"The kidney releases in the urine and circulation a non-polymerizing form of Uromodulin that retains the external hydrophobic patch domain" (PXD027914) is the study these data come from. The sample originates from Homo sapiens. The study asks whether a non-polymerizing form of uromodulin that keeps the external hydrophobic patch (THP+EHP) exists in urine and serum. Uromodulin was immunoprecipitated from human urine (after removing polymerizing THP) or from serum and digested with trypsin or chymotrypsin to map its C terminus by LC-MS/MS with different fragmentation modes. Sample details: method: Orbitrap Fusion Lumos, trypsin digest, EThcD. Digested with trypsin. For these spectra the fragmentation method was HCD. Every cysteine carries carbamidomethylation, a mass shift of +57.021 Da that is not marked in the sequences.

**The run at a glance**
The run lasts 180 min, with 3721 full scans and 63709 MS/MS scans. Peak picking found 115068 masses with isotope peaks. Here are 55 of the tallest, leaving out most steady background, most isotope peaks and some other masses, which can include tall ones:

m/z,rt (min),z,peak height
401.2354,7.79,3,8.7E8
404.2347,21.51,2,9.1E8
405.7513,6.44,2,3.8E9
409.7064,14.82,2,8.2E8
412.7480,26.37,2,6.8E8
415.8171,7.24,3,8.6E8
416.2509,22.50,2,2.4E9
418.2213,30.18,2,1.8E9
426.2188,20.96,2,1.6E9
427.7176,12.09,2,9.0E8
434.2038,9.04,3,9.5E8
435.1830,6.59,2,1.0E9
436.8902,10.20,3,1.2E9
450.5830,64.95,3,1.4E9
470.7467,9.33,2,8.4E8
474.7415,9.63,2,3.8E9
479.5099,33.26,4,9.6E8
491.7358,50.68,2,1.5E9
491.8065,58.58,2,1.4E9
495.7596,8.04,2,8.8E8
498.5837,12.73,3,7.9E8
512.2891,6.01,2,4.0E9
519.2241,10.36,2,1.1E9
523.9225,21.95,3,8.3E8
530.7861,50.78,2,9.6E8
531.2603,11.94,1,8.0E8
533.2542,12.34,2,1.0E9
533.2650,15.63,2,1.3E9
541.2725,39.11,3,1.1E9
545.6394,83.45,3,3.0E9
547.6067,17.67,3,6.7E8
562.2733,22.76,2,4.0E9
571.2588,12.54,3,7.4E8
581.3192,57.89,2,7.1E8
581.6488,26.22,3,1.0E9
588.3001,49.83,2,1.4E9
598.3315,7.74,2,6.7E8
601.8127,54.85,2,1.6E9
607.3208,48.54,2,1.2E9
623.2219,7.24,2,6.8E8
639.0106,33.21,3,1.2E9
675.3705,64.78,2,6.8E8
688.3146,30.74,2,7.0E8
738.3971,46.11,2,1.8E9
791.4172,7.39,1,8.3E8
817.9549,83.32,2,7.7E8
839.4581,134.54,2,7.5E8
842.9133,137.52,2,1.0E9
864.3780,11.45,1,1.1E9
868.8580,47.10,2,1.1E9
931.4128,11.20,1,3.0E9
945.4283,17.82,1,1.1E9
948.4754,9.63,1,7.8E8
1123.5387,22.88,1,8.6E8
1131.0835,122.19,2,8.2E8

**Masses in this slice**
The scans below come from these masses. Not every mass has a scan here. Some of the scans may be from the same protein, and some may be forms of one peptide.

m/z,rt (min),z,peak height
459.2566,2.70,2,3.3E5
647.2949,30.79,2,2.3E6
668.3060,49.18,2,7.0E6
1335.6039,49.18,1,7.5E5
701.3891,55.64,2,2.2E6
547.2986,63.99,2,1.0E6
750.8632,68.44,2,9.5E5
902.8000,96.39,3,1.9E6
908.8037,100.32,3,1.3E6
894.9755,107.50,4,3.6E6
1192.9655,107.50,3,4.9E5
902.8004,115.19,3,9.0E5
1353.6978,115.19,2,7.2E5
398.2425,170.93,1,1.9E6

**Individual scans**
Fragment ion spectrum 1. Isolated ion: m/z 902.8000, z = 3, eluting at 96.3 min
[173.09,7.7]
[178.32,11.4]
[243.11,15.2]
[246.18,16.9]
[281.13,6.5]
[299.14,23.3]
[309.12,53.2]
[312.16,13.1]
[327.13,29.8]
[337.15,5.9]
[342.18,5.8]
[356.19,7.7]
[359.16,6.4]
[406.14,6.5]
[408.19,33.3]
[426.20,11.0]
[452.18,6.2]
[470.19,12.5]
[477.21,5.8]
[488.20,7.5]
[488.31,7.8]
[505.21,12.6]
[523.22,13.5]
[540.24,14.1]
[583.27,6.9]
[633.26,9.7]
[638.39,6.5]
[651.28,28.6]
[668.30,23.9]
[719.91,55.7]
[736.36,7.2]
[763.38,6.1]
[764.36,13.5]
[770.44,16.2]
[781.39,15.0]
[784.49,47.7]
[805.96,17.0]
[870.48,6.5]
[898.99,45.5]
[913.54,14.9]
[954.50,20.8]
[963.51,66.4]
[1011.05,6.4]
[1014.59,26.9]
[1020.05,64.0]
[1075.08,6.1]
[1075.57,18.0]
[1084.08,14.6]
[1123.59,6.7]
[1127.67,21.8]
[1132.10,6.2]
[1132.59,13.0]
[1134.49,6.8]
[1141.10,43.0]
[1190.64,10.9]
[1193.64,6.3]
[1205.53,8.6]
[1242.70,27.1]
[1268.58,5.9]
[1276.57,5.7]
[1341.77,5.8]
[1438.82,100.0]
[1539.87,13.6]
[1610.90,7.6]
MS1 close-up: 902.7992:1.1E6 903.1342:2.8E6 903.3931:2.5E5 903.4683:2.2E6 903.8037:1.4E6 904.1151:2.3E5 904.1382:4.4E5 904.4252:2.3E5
Proposed peptide: ADGTVNQIEGEATPVN[Ammonia-loss]LTEPAKLEVK
Match probability: 35%
Alternative assignments: none found
Marked peaks: 246.18 (y2), 312.16 (N[Ammonia-loss]LT internal), 327.13 (b4-18), 342.18 (VNQ internal), 356.19 (NQI internal), 359.16 (GEAT internal), 426.20 (b5-18), 488.31 (y4), 540.24 (b6-18), 638.39 (PAKLEV internal), 668.30 (b7-18), 781.39 (b8-18), 784.49 (y7), 913.54 (y8), 954.50 (y18^2), 1011.05 (y19^2), 1014.59 (y9), 1075.08 (y20^2), 1123.59 (y21-17^2), 1127.67 (y10), 1132.10 (y21^2), 1132.59 (y21^2 M+1), 1268.58 (b13-18)

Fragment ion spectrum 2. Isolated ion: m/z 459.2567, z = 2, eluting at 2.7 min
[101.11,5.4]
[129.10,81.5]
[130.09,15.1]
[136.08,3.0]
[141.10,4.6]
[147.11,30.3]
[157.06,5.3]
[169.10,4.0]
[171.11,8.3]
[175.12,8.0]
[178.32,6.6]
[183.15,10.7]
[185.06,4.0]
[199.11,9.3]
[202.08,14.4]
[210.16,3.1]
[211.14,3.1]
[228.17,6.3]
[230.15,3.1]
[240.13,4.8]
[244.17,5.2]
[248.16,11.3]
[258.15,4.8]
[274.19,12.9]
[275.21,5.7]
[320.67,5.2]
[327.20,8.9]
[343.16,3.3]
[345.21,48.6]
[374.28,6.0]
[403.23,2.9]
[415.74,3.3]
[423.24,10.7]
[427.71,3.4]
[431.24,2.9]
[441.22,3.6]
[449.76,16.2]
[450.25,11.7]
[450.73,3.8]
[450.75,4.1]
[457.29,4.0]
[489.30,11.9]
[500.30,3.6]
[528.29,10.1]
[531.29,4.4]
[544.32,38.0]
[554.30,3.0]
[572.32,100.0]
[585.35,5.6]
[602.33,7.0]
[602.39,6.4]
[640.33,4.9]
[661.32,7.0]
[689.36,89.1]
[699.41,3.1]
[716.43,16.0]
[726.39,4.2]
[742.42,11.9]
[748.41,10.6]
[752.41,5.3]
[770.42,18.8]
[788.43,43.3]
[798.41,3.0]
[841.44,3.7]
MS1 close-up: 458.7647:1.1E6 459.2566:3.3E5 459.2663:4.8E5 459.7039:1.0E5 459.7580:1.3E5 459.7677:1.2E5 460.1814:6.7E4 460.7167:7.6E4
Proposed peptide: SNNIDVKK
Match probability: 99%
Alternative assignments: none found
Marked peaks: 101.11 (Imm-K), 129.10 (y1-18), 130.09 (y1-17), 147.11 (y1), 185.06 (b2-17), 202.08 (b2), 275.21 (y2), 374.28 (y3), 415.74 (y7^2), 450.25 (prec-18^2), 450.75 (prec-17^2), 489.30 (y4), 602.39 (y5), 699.41 (y6-17), 716.43 (y6)

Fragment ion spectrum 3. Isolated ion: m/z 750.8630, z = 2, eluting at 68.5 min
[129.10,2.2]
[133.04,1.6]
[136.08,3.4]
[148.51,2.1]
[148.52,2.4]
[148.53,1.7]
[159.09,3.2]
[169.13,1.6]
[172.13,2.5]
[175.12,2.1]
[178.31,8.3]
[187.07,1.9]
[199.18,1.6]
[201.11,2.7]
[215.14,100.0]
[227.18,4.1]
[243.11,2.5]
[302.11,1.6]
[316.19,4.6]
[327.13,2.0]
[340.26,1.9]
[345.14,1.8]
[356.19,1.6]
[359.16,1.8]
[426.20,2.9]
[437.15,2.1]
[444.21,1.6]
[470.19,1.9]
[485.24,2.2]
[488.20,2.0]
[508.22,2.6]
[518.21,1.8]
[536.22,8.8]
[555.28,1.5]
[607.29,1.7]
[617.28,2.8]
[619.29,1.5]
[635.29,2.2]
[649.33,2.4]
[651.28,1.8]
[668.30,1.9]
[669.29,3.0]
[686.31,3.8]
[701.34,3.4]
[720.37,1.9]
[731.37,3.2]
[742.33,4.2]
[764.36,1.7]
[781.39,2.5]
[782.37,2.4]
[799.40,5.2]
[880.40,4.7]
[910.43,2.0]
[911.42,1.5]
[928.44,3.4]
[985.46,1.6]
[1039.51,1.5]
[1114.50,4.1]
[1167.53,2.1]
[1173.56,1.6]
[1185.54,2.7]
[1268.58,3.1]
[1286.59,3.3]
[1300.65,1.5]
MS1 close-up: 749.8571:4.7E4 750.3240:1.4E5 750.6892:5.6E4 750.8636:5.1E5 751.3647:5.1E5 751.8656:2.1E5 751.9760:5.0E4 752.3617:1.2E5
Proposed peptide: ADGTVNQIEGEATPV
Match probability: 99%
Alternative assignments: none found
Marked peaks: 187.07 (b2), 215.14 (y2), 243.11 (NQ internal), 316.19 (y3), 327.13 (b4-18), 345.14 (b4), 356.19 (NQI internal), 359.16 (GEAT internal), 426.20 (b5-18), 444.21 (b5), 485.24 (NQIE internal), 555.28 (y6-18), 668.30 (b7-18), 669.29 (b7-17), 686.31 (b7), 781.39 (b8-18), 782.37 (b8-17), 799.40 (b8), 910.43 (b9-18), 911.42 (b9-17), 928.44 (b9), 985.46 (b10), 1039.51 (y10-18), 1114.50 (b11), 1167.53 (b12-18), 1185.54 (b12), 1268.58 (b13-18), 1286.59 (b13)

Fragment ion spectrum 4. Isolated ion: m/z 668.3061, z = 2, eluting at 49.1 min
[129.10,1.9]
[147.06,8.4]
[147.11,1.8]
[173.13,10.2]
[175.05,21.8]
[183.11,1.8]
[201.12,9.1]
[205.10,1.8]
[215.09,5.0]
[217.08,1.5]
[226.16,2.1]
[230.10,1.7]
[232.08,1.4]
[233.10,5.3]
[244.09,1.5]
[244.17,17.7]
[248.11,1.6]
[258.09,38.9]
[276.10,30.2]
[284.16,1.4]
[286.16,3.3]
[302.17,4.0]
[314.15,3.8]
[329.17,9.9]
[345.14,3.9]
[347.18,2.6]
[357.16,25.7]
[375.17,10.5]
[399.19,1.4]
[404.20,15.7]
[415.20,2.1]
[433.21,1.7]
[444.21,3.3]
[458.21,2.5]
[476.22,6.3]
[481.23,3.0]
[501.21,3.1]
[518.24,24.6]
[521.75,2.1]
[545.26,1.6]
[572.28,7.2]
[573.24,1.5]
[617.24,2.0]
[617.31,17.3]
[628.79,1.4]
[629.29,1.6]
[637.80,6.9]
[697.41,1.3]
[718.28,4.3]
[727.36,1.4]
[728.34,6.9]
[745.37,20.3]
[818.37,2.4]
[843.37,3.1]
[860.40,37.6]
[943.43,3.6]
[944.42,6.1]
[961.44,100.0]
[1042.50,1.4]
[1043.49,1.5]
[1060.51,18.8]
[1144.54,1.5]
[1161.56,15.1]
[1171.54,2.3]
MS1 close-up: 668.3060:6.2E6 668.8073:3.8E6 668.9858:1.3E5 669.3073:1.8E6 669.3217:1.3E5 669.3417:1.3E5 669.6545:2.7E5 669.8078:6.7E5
Proposed peptide: [Carbamyl]-MTVTDQVNCPK
Match probability: 90%
Alternative assignments: none found
Marked peaks: 129.10 (y1-18), 147.06 (a1), 147.11 (y1), 173.13 (TV-28 internal), 175.05 (b1), 183.11 (TV-18 internal), 201.12 (TV internal), 217.08 (TD internal), 226.16 (y2-18), 244.09 (DQ internal), 244.17 (y2), 248.11 (a2), 258.09 (b2-18), 276.10 (b2), 284.16 (TVT-18 internal), 302.17 (TVT internal), 345.14 (TDQ internal), 347.18 (a3), 357.16 (b3-18), 375.17 (b3), 404.20 (y3), 444.21 (VTDQ internal), 458.21 (b4-18), 476.22 (b4), 481.23 (y8^2), 501.21 (y4-17), 518.24 (y4), 521.75 (y9-18^2), 572.28 (y10-18^2), 573.24 (b5-18), 617.31 (y5), 728.34 (y6-17), 745.37 (y6), 818.37 (b7), 843.37 (y7-17), 860.40 (y7), 943.43 (y8-18), 944.42 (y8-17), 961.44 (y8), 1042.50 (y9-18), 1043.49 (y9-17), 1060.51 (y9), 1144.54 (y10-17), 1161.56 (y10)

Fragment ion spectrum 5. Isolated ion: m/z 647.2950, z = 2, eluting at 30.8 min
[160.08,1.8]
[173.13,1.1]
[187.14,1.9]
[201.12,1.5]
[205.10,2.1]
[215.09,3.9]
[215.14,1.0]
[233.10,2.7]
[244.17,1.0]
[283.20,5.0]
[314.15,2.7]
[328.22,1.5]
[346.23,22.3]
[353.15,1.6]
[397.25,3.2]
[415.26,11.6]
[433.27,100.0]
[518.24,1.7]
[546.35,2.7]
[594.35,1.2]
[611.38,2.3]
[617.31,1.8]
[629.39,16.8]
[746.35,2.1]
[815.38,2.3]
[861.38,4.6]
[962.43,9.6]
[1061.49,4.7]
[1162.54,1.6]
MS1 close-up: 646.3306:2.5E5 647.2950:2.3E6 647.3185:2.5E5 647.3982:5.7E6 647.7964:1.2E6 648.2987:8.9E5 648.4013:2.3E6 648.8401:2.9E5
Compared with scan 4, this peptide measures about 42.02 Da lighter. Shared peaks include scan 4's y2, y4 and y5.
Proposed peptide: MTVTDQ[Deamidated]VNCPK
Match probability: 98%
Alternative assignments: none found
Marked peaks: 205.10 (a2), 215.09 (b2-18), 233.10 (b2), 244.17 (y2), 314.15 (b3-18), 518.24 (y4), 617.31 (y5), 746.35 (y6), 861.38 (y7), 962.43 (y8), 1061.49 (y9), 1162.54 (y10)

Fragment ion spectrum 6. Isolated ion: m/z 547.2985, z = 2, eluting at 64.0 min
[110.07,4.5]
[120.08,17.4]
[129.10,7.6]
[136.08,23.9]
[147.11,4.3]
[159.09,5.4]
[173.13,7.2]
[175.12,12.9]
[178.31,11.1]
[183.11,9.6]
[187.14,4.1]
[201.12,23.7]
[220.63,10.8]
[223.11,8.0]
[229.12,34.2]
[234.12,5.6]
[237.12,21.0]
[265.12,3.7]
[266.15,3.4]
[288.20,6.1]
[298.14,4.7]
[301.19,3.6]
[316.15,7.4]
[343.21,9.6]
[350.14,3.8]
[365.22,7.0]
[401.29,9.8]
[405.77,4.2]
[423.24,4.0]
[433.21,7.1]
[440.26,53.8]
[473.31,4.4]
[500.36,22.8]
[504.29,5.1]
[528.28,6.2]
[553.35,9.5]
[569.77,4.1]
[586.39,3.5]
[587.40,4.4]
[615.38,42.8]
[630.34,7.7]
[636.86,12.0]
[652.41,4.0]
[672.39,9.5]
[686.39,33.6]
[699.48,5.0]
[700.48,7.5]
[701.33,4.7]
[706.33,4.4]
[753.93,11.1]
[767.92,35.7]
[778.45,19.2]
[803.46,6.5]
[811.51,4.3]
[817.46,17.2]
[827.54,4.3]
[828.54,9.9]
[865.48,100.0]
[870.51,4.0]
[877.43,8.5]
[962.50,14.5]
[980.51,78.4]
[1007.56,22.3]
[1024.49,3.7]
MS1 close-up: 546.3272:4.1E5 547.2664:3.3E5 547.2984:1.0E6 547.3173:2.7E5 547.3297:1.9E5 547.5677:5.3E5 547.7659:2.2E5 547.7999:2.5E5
Proposed peptide: IDSYDVIIR
Match probability: 99%
Alternative assignments: none found
Marked peaks: 136.08 (Imm-Y), 175.12 (y1), 201.12 (a2), 229.12 (b2), 288.20 (y2), 298.14 (b3-18), 316.15 (b3), 401.29 (y3), 500.36 (y4), 615.38 (y5), 778.45 (y6), 865.48 (y7), 962.50 (y8-18), 980.51 (y8)

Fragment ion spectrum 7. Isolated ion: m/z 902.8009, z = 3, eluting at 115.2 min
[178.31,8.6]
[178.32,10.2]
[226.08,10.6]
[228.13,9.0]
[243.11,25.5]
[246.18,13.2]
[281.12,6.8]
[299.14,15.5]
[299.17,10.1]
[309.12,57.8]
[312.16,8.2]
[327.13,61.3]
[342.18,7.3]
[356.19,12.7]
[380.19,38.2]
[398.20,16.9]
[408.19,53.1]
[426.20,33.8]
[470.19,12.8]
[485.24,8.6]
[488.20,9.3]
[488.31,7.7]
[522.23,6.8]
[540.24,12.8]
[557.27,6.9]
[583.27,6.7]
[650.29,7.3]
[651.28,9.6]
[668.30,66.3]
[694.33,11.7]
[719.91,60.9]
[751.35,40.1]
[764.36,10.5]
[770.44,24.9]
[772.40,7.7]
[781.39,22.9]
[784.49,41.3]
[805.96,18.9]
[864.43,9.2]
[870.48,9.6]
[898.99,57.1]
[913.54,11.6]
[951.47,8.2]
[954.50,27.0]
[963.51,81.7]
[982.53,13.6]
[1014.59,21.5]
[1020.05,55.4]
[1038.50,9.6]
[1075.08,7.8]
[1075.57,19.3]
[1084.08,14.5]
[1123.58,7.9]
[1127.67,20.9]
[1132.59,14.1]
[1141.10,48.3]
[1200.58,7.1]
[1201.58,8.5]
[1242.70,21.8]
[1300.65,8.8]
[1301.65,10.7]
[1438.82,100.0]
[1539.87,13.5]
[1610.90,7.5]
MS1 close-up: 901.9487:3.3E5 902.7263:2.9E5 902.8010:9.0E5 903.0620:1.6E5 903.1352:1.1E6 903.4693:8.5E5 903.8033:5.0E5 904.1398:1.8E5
Proposed peptide: ADGTVNQIEGEATPVN[Ammonia-loss]LTEPAKLEVK
Match probability: 35%
Alternative assignments: none found
Marked peaks: 226.08 (b3-18), 246.18 (y2), 312.16 (N[Ammonia-loss]LT internal), 327.13 (b4-18), 342.18 (VNQ internal), 356.19 (NQI internal), 426.20 (b5-18), 485.24 (NQIE internal), 488.31 (y4), 540.24 (b6-18), 668.30 (b7-18), 781.39 (b8-18), 784.49 (y7), 913.54 (y8), 954.50 (y18^2), 1014.59 (y9), 1075.08 (y20^2), 1075.57 (y20^2 M+1), 1123.58 (y21-17^2), 1127.67 (y10)

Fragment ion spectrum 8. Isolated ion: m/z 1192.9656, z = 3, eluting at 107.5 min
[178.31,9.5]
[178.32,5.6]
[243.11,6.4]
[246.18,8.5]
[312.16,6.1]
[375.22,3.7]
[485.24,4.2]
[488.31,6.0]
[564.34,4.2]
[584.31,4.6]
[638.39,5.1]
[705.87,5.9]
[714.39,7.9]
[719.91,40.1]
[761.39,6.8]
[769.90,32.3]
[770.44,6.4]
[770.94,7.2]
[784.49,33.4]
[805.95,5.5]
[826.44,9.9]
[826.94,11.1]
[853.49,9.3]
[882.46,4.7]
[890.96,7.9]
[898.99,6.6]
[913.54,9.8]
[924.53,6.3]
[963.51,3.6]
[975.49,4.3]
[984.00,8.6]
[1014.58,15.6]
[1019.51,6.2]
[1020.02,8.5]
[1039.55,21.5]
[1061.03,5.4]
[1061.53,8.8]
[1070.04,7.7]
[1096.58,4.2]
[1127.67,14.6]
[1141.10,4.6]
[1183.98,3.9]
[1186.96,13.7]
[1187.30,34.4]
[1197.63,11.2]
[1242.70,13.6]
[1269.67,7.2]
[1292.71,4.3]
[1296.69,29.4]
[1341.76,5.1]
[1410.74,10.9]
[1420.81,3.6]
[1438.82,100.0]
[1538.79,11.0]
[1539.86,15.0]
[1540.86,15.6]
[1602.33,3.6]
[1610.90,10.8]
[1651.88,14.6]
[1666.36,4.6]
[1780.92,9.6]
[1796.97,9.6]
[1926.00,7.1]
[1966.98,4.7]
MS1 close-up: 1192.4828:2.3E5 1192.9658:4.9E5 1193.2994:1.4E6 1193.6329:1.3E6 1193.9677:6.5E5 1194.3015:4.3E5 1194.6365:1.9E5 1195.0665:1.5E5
Proposed peptide: VLNQELRADGTVNQIEGEATPVN[Deamidated]LTEPAKLEVK
Match probability: 99%
Alternative assignments: none found
Marked peaks: 243.11 (NQ internal), 246.18 (y2), 312.16 (PVN[Deamidated] internal), 375.22 (y3), 485.24 (LNQE internal), 488.31 (y4), 564.34 (y10^2), 584.31 (b5), 638.39 (PAKLEV internal), 705.87 (b13^2), 719.91 (y13^2), 761.39 (b14-17^2), 769.90 (b14^2), 770.44 (y14^2), 770.94 (y14^2 M+1), 784.49 (y7), 805.95 (y15^2), 826.44 (b15^2), 826.94 (b15^2 M+1), 853.49 (b7), 882.46 (b16-17^2), 890.96 (b16^2), 898.99 (y17^2), 913.54 (y8), 924.53 (b8), 963.51 (y18^2), 975.49 (b18-17^2), 984.00 (b18^2), 1014.58 (y9), 1019.51 (b19^2), 1020.02 (b19^2 M+1), 1039.55 (b9), 1061.03 (b20-18^2), 1061.53 (b20-17^2), 1070.04 (b20^2), 1096.58 (b10), 1127.67 (y10), 1141.10 (y21^2), 1186.96 (prec-18^3), 1187.30 (prec-17^3), 1197.63 (b11), 1242.70 (y11), 1269.67 (y24^2), 1296.69 (b12), 1341.76 (y12), 1410.74 (b13), 1420.81 (y13-18), 1438.82 (y13), 1538.79 (b14), 1539.86 (y14), 1540.86 (y14 M+1), 1610.90 (y15), 1651.88 (b15), 1666.36 (b31^2), 1780.92 (b16), 1796.97 (y17), 1926.00 (y18), 1966.98 (b18)

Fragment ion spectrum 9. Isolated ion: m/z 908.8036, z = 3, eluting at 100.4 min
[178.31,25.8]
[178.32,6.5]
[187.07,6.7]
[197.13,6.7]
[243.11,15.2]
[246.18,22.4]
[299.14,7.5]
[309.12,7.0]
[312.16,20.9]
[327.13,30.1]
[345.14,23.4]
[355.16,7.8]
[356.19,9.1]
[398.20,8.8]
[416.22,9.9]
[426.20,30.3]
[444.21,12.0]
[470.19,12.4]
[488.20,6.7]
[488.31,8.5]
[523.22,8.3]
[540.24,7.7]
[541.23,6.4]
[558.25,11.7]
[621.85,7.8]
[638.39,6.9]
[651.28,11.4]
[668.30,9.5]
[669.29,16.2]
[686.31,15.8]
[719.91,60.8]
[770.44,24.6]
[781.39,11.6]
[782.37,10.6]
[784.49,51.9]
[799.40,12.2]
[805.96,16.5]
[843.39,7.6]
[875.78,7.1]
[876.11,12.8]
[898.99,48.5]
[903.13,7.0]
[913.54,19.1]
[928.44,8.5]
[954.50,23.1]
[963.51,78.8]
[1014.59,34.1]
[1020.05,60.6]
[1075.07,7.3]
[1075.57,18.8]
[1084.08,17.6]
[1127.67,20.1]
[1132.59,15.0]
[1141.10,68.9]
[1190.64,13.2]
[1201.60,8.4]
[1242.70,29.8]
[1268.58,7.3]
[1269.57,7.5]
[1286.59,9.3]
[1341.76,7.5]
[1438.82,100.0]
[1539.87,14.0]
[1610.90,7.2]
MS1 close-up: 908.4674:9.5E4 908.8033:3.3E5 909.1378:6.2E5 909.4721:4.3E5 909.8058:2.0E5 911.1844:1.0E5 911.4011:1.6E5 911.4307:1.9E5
Compared with scan 8, this peptide measures about 852.49 Da lighter. Recurring here: scan 8's y13^2, y14, y14^2, y15, y15^2, y17^2, y18^2 and y21^2. Moved by the same mass: that scan's b9 to 187.07 (b2 here), b11 to 345.14 (b4 here), b12 to 444.21 (b5 here), b13 to 558.25 (b6 here), b14 to 686.31 (b7 here).
Proposed peptide: ADGTVNQIEGEATPVN[Deamidated]LTEPAKLEVK
Match probability: 99%
Alternative assignments: none found
Marked peaks: 187.07 (b2), 197.13 (PV internal), 243.11 (NQ internal), 246.18 (y2), 312.16 (PVN[Deamidated] internal), 327.13 (b4-18), 345.14 (b4), 356.19 (NQI internal), 416.22 (a5), 426.20 (b5-18), 444.21 (b5), 488.31 (y4), 540.24 (b6-18), 541.23 (b6-17), 558.25 (b6), 621.85 (y11^2), 638.39 (PAKLEV internal), 668.30 (b7-18), 669.29 (b7-17), 686.31 (b7), 719.91 (y13^2), 770.44 (y14^2), 781.39 (b8-18), 782.37 (b8-17), 784.49 (y7), 799.40 (b8), 805.96 (y15^2), 898.99 (y17^2), 903.13 (prec-17^3), 913.54 (y8), 928.44 (b9), 954.50 (y18-18^2), 963.51 (y18^2), 1014.59 (y9), 1020.05 (y19^2), 1075.07 (y20-18^2), 1075.57 (y20-17^2), 1084.08 (y20^2), 1127.67 (y10), 1132.59 (y21-17^2), 1141.10 (y21^2), 1190.64 (y22^2), 1242.70 (y11), 1268.58 (b13-18), 1269.57 (b13-17), 1286.59 (b13), 1341.76 (y12), 1438.82 (y13), 1539.87 (y14), 1610.90 (y15)

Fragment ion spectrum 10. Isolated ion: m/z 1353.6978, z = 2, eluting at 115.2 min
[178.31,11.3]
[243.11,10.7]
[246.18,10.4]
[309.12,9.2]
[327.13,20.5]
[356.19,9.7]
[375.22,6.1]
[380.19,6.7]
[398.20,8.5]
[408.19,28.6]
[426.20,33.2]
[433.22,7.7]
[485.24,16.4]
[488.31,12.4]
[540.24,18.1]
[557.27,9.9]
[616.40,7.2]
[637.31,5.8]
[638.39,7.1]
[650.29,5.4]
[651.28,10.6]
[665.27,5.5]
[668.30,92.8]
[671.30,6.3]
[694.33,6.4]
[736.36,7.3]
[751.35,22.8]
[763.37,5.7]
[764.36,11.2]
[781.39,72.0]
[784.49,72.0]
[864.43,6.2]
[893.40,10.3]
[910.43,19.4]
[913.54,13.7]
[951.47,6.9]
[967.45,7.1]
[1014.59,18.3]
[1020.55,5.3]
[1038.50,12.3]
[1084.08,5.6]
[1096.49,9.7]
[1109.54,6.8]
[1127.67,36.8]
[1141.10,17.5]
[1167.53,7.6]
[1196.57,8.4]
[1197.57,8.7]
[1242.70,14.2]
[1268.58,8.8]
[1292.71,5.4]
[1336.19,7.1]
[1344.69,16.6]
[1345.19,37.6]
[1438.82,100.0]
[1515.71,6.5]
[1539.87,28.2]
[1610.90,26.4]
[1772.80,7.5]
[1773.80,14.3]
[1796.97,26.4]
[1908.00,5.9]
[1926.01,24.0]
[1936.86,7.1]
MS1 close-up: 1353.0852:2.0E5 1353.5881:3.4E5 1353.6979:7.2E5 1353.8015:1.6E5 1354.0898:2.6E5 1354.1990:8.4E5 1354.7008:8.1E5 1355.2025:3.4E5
Proposed peptide: ADGTVNQIEGEATPVN[Ammonia-loss]LTEPAKLEVK
Match probability: 40%
Alternative assignments: none found
Marked peaks: 243.11 (NQ internal), 246.18 (y2), 327.13 (b4-18), 356.19 (NQI internal), 375.22 (y3), 426.20 (b5-18), 485.24 (NQIE internal), 488.31 (y4), 540.24 (b6-18), 616.40 (y5), 638.39 (PAKLEV internal), 668.30 (b7-18), 781.39 (b8-18), 784.49 (y7), 910.43 (b9-18), 913.54 (y8), 967.45 (b10-18), 1014.59 (y9), 1096.49 (b11-18), 1127.67 (y10), 1167.53 (b12-18), 1268.58 (b13-18), 1344.69 (prec-18^2), 1345.19 (prec-17^2), 1908.00 (y18)

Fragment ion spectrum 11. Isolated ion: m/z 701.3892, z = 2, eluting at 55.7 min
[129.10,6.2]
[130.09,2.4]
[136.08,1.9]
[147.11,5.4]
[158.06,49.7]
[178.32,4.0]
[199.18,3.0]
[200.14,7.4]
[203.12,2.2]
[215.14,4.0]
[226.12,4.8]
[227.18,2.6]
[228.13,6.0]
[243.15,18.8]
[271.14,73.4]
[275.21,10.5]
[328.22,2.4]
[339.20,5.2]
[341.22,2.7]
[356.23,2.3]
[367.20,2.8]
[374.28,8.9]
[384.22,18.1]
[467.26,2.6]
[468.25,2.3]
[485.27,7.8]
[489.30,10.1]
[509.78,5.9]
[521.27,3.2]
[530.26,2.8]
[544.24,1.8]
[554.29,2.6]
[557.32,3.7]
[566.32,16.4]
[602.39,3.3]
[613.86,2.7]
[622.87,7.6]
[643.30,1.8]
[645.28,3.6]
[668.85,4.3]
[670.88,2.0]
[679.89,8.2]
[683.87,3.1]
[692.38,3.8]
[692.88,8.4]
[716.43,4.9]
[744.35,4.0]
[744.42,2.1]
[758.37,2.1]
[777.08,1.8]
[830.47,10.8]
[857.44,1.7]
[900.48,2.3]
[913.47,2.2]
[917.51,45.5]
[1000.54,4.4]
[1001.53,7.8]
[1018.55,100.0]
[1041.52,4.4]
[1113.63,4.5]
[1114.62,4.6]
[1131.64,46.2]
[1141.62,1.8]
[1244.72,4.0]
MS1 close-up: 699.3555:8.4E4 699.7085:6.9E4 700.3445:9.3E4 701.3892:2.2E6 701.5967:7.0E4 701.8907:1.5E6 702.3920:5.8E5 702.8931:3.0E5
Relative to scan 2, this peptide measures about 484.26 Da heavier. The peaks in common include that scan's y1, y2, y3, y4, y5 and y6.
Proposed peptide: [Carbamyl]-NILTSNNIDVKK
Match probability: 85%
Alternative assignments: none found
Marked peaks: 129.10 (y1-18), 130.09 (y1-17), 147.11 (y1), 158.06 (b1), 199.18 (IL-28 internal), 200.14 (NI-28 internal), 215.14 (LT internal), 227.18 (IL internal), 228.13 (NI internal), 243.15 (a2), 271.14 (b2), 275.21 (y2), 328.22 (ILT internal), 356.23 (a3), 367.20 (b3-17), 374.28 (y3), 384.22 (b3), 467.26 (b4-18), 468.25 (b4-17), 485.27 (b4), 489.30 (y4), 509.78 (y9^2), 554.29 (b5-18), 557.32 (y10-18^2), 566.32 (y10^2), 602.39 (y5), 613.86 (y11-18^2), 622.87 (y11^2), 692.38 (prec-18^2), 692.88 (prec-17^2), 716.43 (y6), 830.47 (y7), 900.48 (y8-17), 913.47 (b8), 917.51 (y8), 1000.54 (y9-18), 1001.53 (y9-17), 1018.55 (y9), 1113.63 (y10-18), 1114.62 (y10-17), 1131.64 (y10), 1244.72 (y11)

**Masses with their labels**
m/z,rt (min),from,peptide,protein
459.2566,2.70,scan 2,SNNIDVKK,APOD
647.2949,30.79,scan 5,MTVTDQ[Deamidated]VNCPK,APOD
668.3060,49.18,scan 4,[Carbamyl]-MTVTDQVNCPK,APOD
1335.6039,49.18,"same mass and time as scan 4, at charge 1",[Carbamyl]-MTVTDQVNCPK,APOD
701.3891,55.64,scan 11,[Carbamyl]-NILTSNNIDVKK,APOD
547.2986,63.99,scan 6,IDSYDVIIR,ST3GAL6
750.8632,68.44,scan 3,ADGTVNQIEGEATPV,APOD
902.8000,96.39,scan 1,ADGTVNQIEGEATPVN[Ammonia-loss]LTEPAKLEVK (only a guess),"APOD, if the peptide is right"
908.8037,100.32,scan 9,ADGTVNQIEGEATPVN[Deamidated]LTEPAKLEVK,APOD
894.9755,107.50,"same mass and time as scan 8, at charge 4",VLNQELRADGTVNQIEGEATPVN[Deamidated]LTEPAKLEVK,APOD
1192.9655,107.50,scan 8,VLNQELRADGTVNQIEGEATPVN[Deamidated]LTEPAKLEVK,APOD
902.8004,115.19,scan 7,ADGTVNQIEGEATPVN[Ammonia-loss]LTEPAKLEVK (only a guess),"APOD, if the peptide is right"
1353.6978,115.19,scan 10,ADGTVNQIEGEATPVN[Ammonia-loss]LTEPAKLEVK (only a guess),"APOD, if the peptide is right"
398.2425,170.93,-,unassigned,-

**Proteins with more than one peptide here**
- Scans 2, 3, 4, 5, 8, 9 and 11: 6 peptides of Apolipoprotein D (APOD, P05090). These scans cover residues 76-108 and 165-187 of its 189 residues. Scans 1, 7 and 10 may belong here too.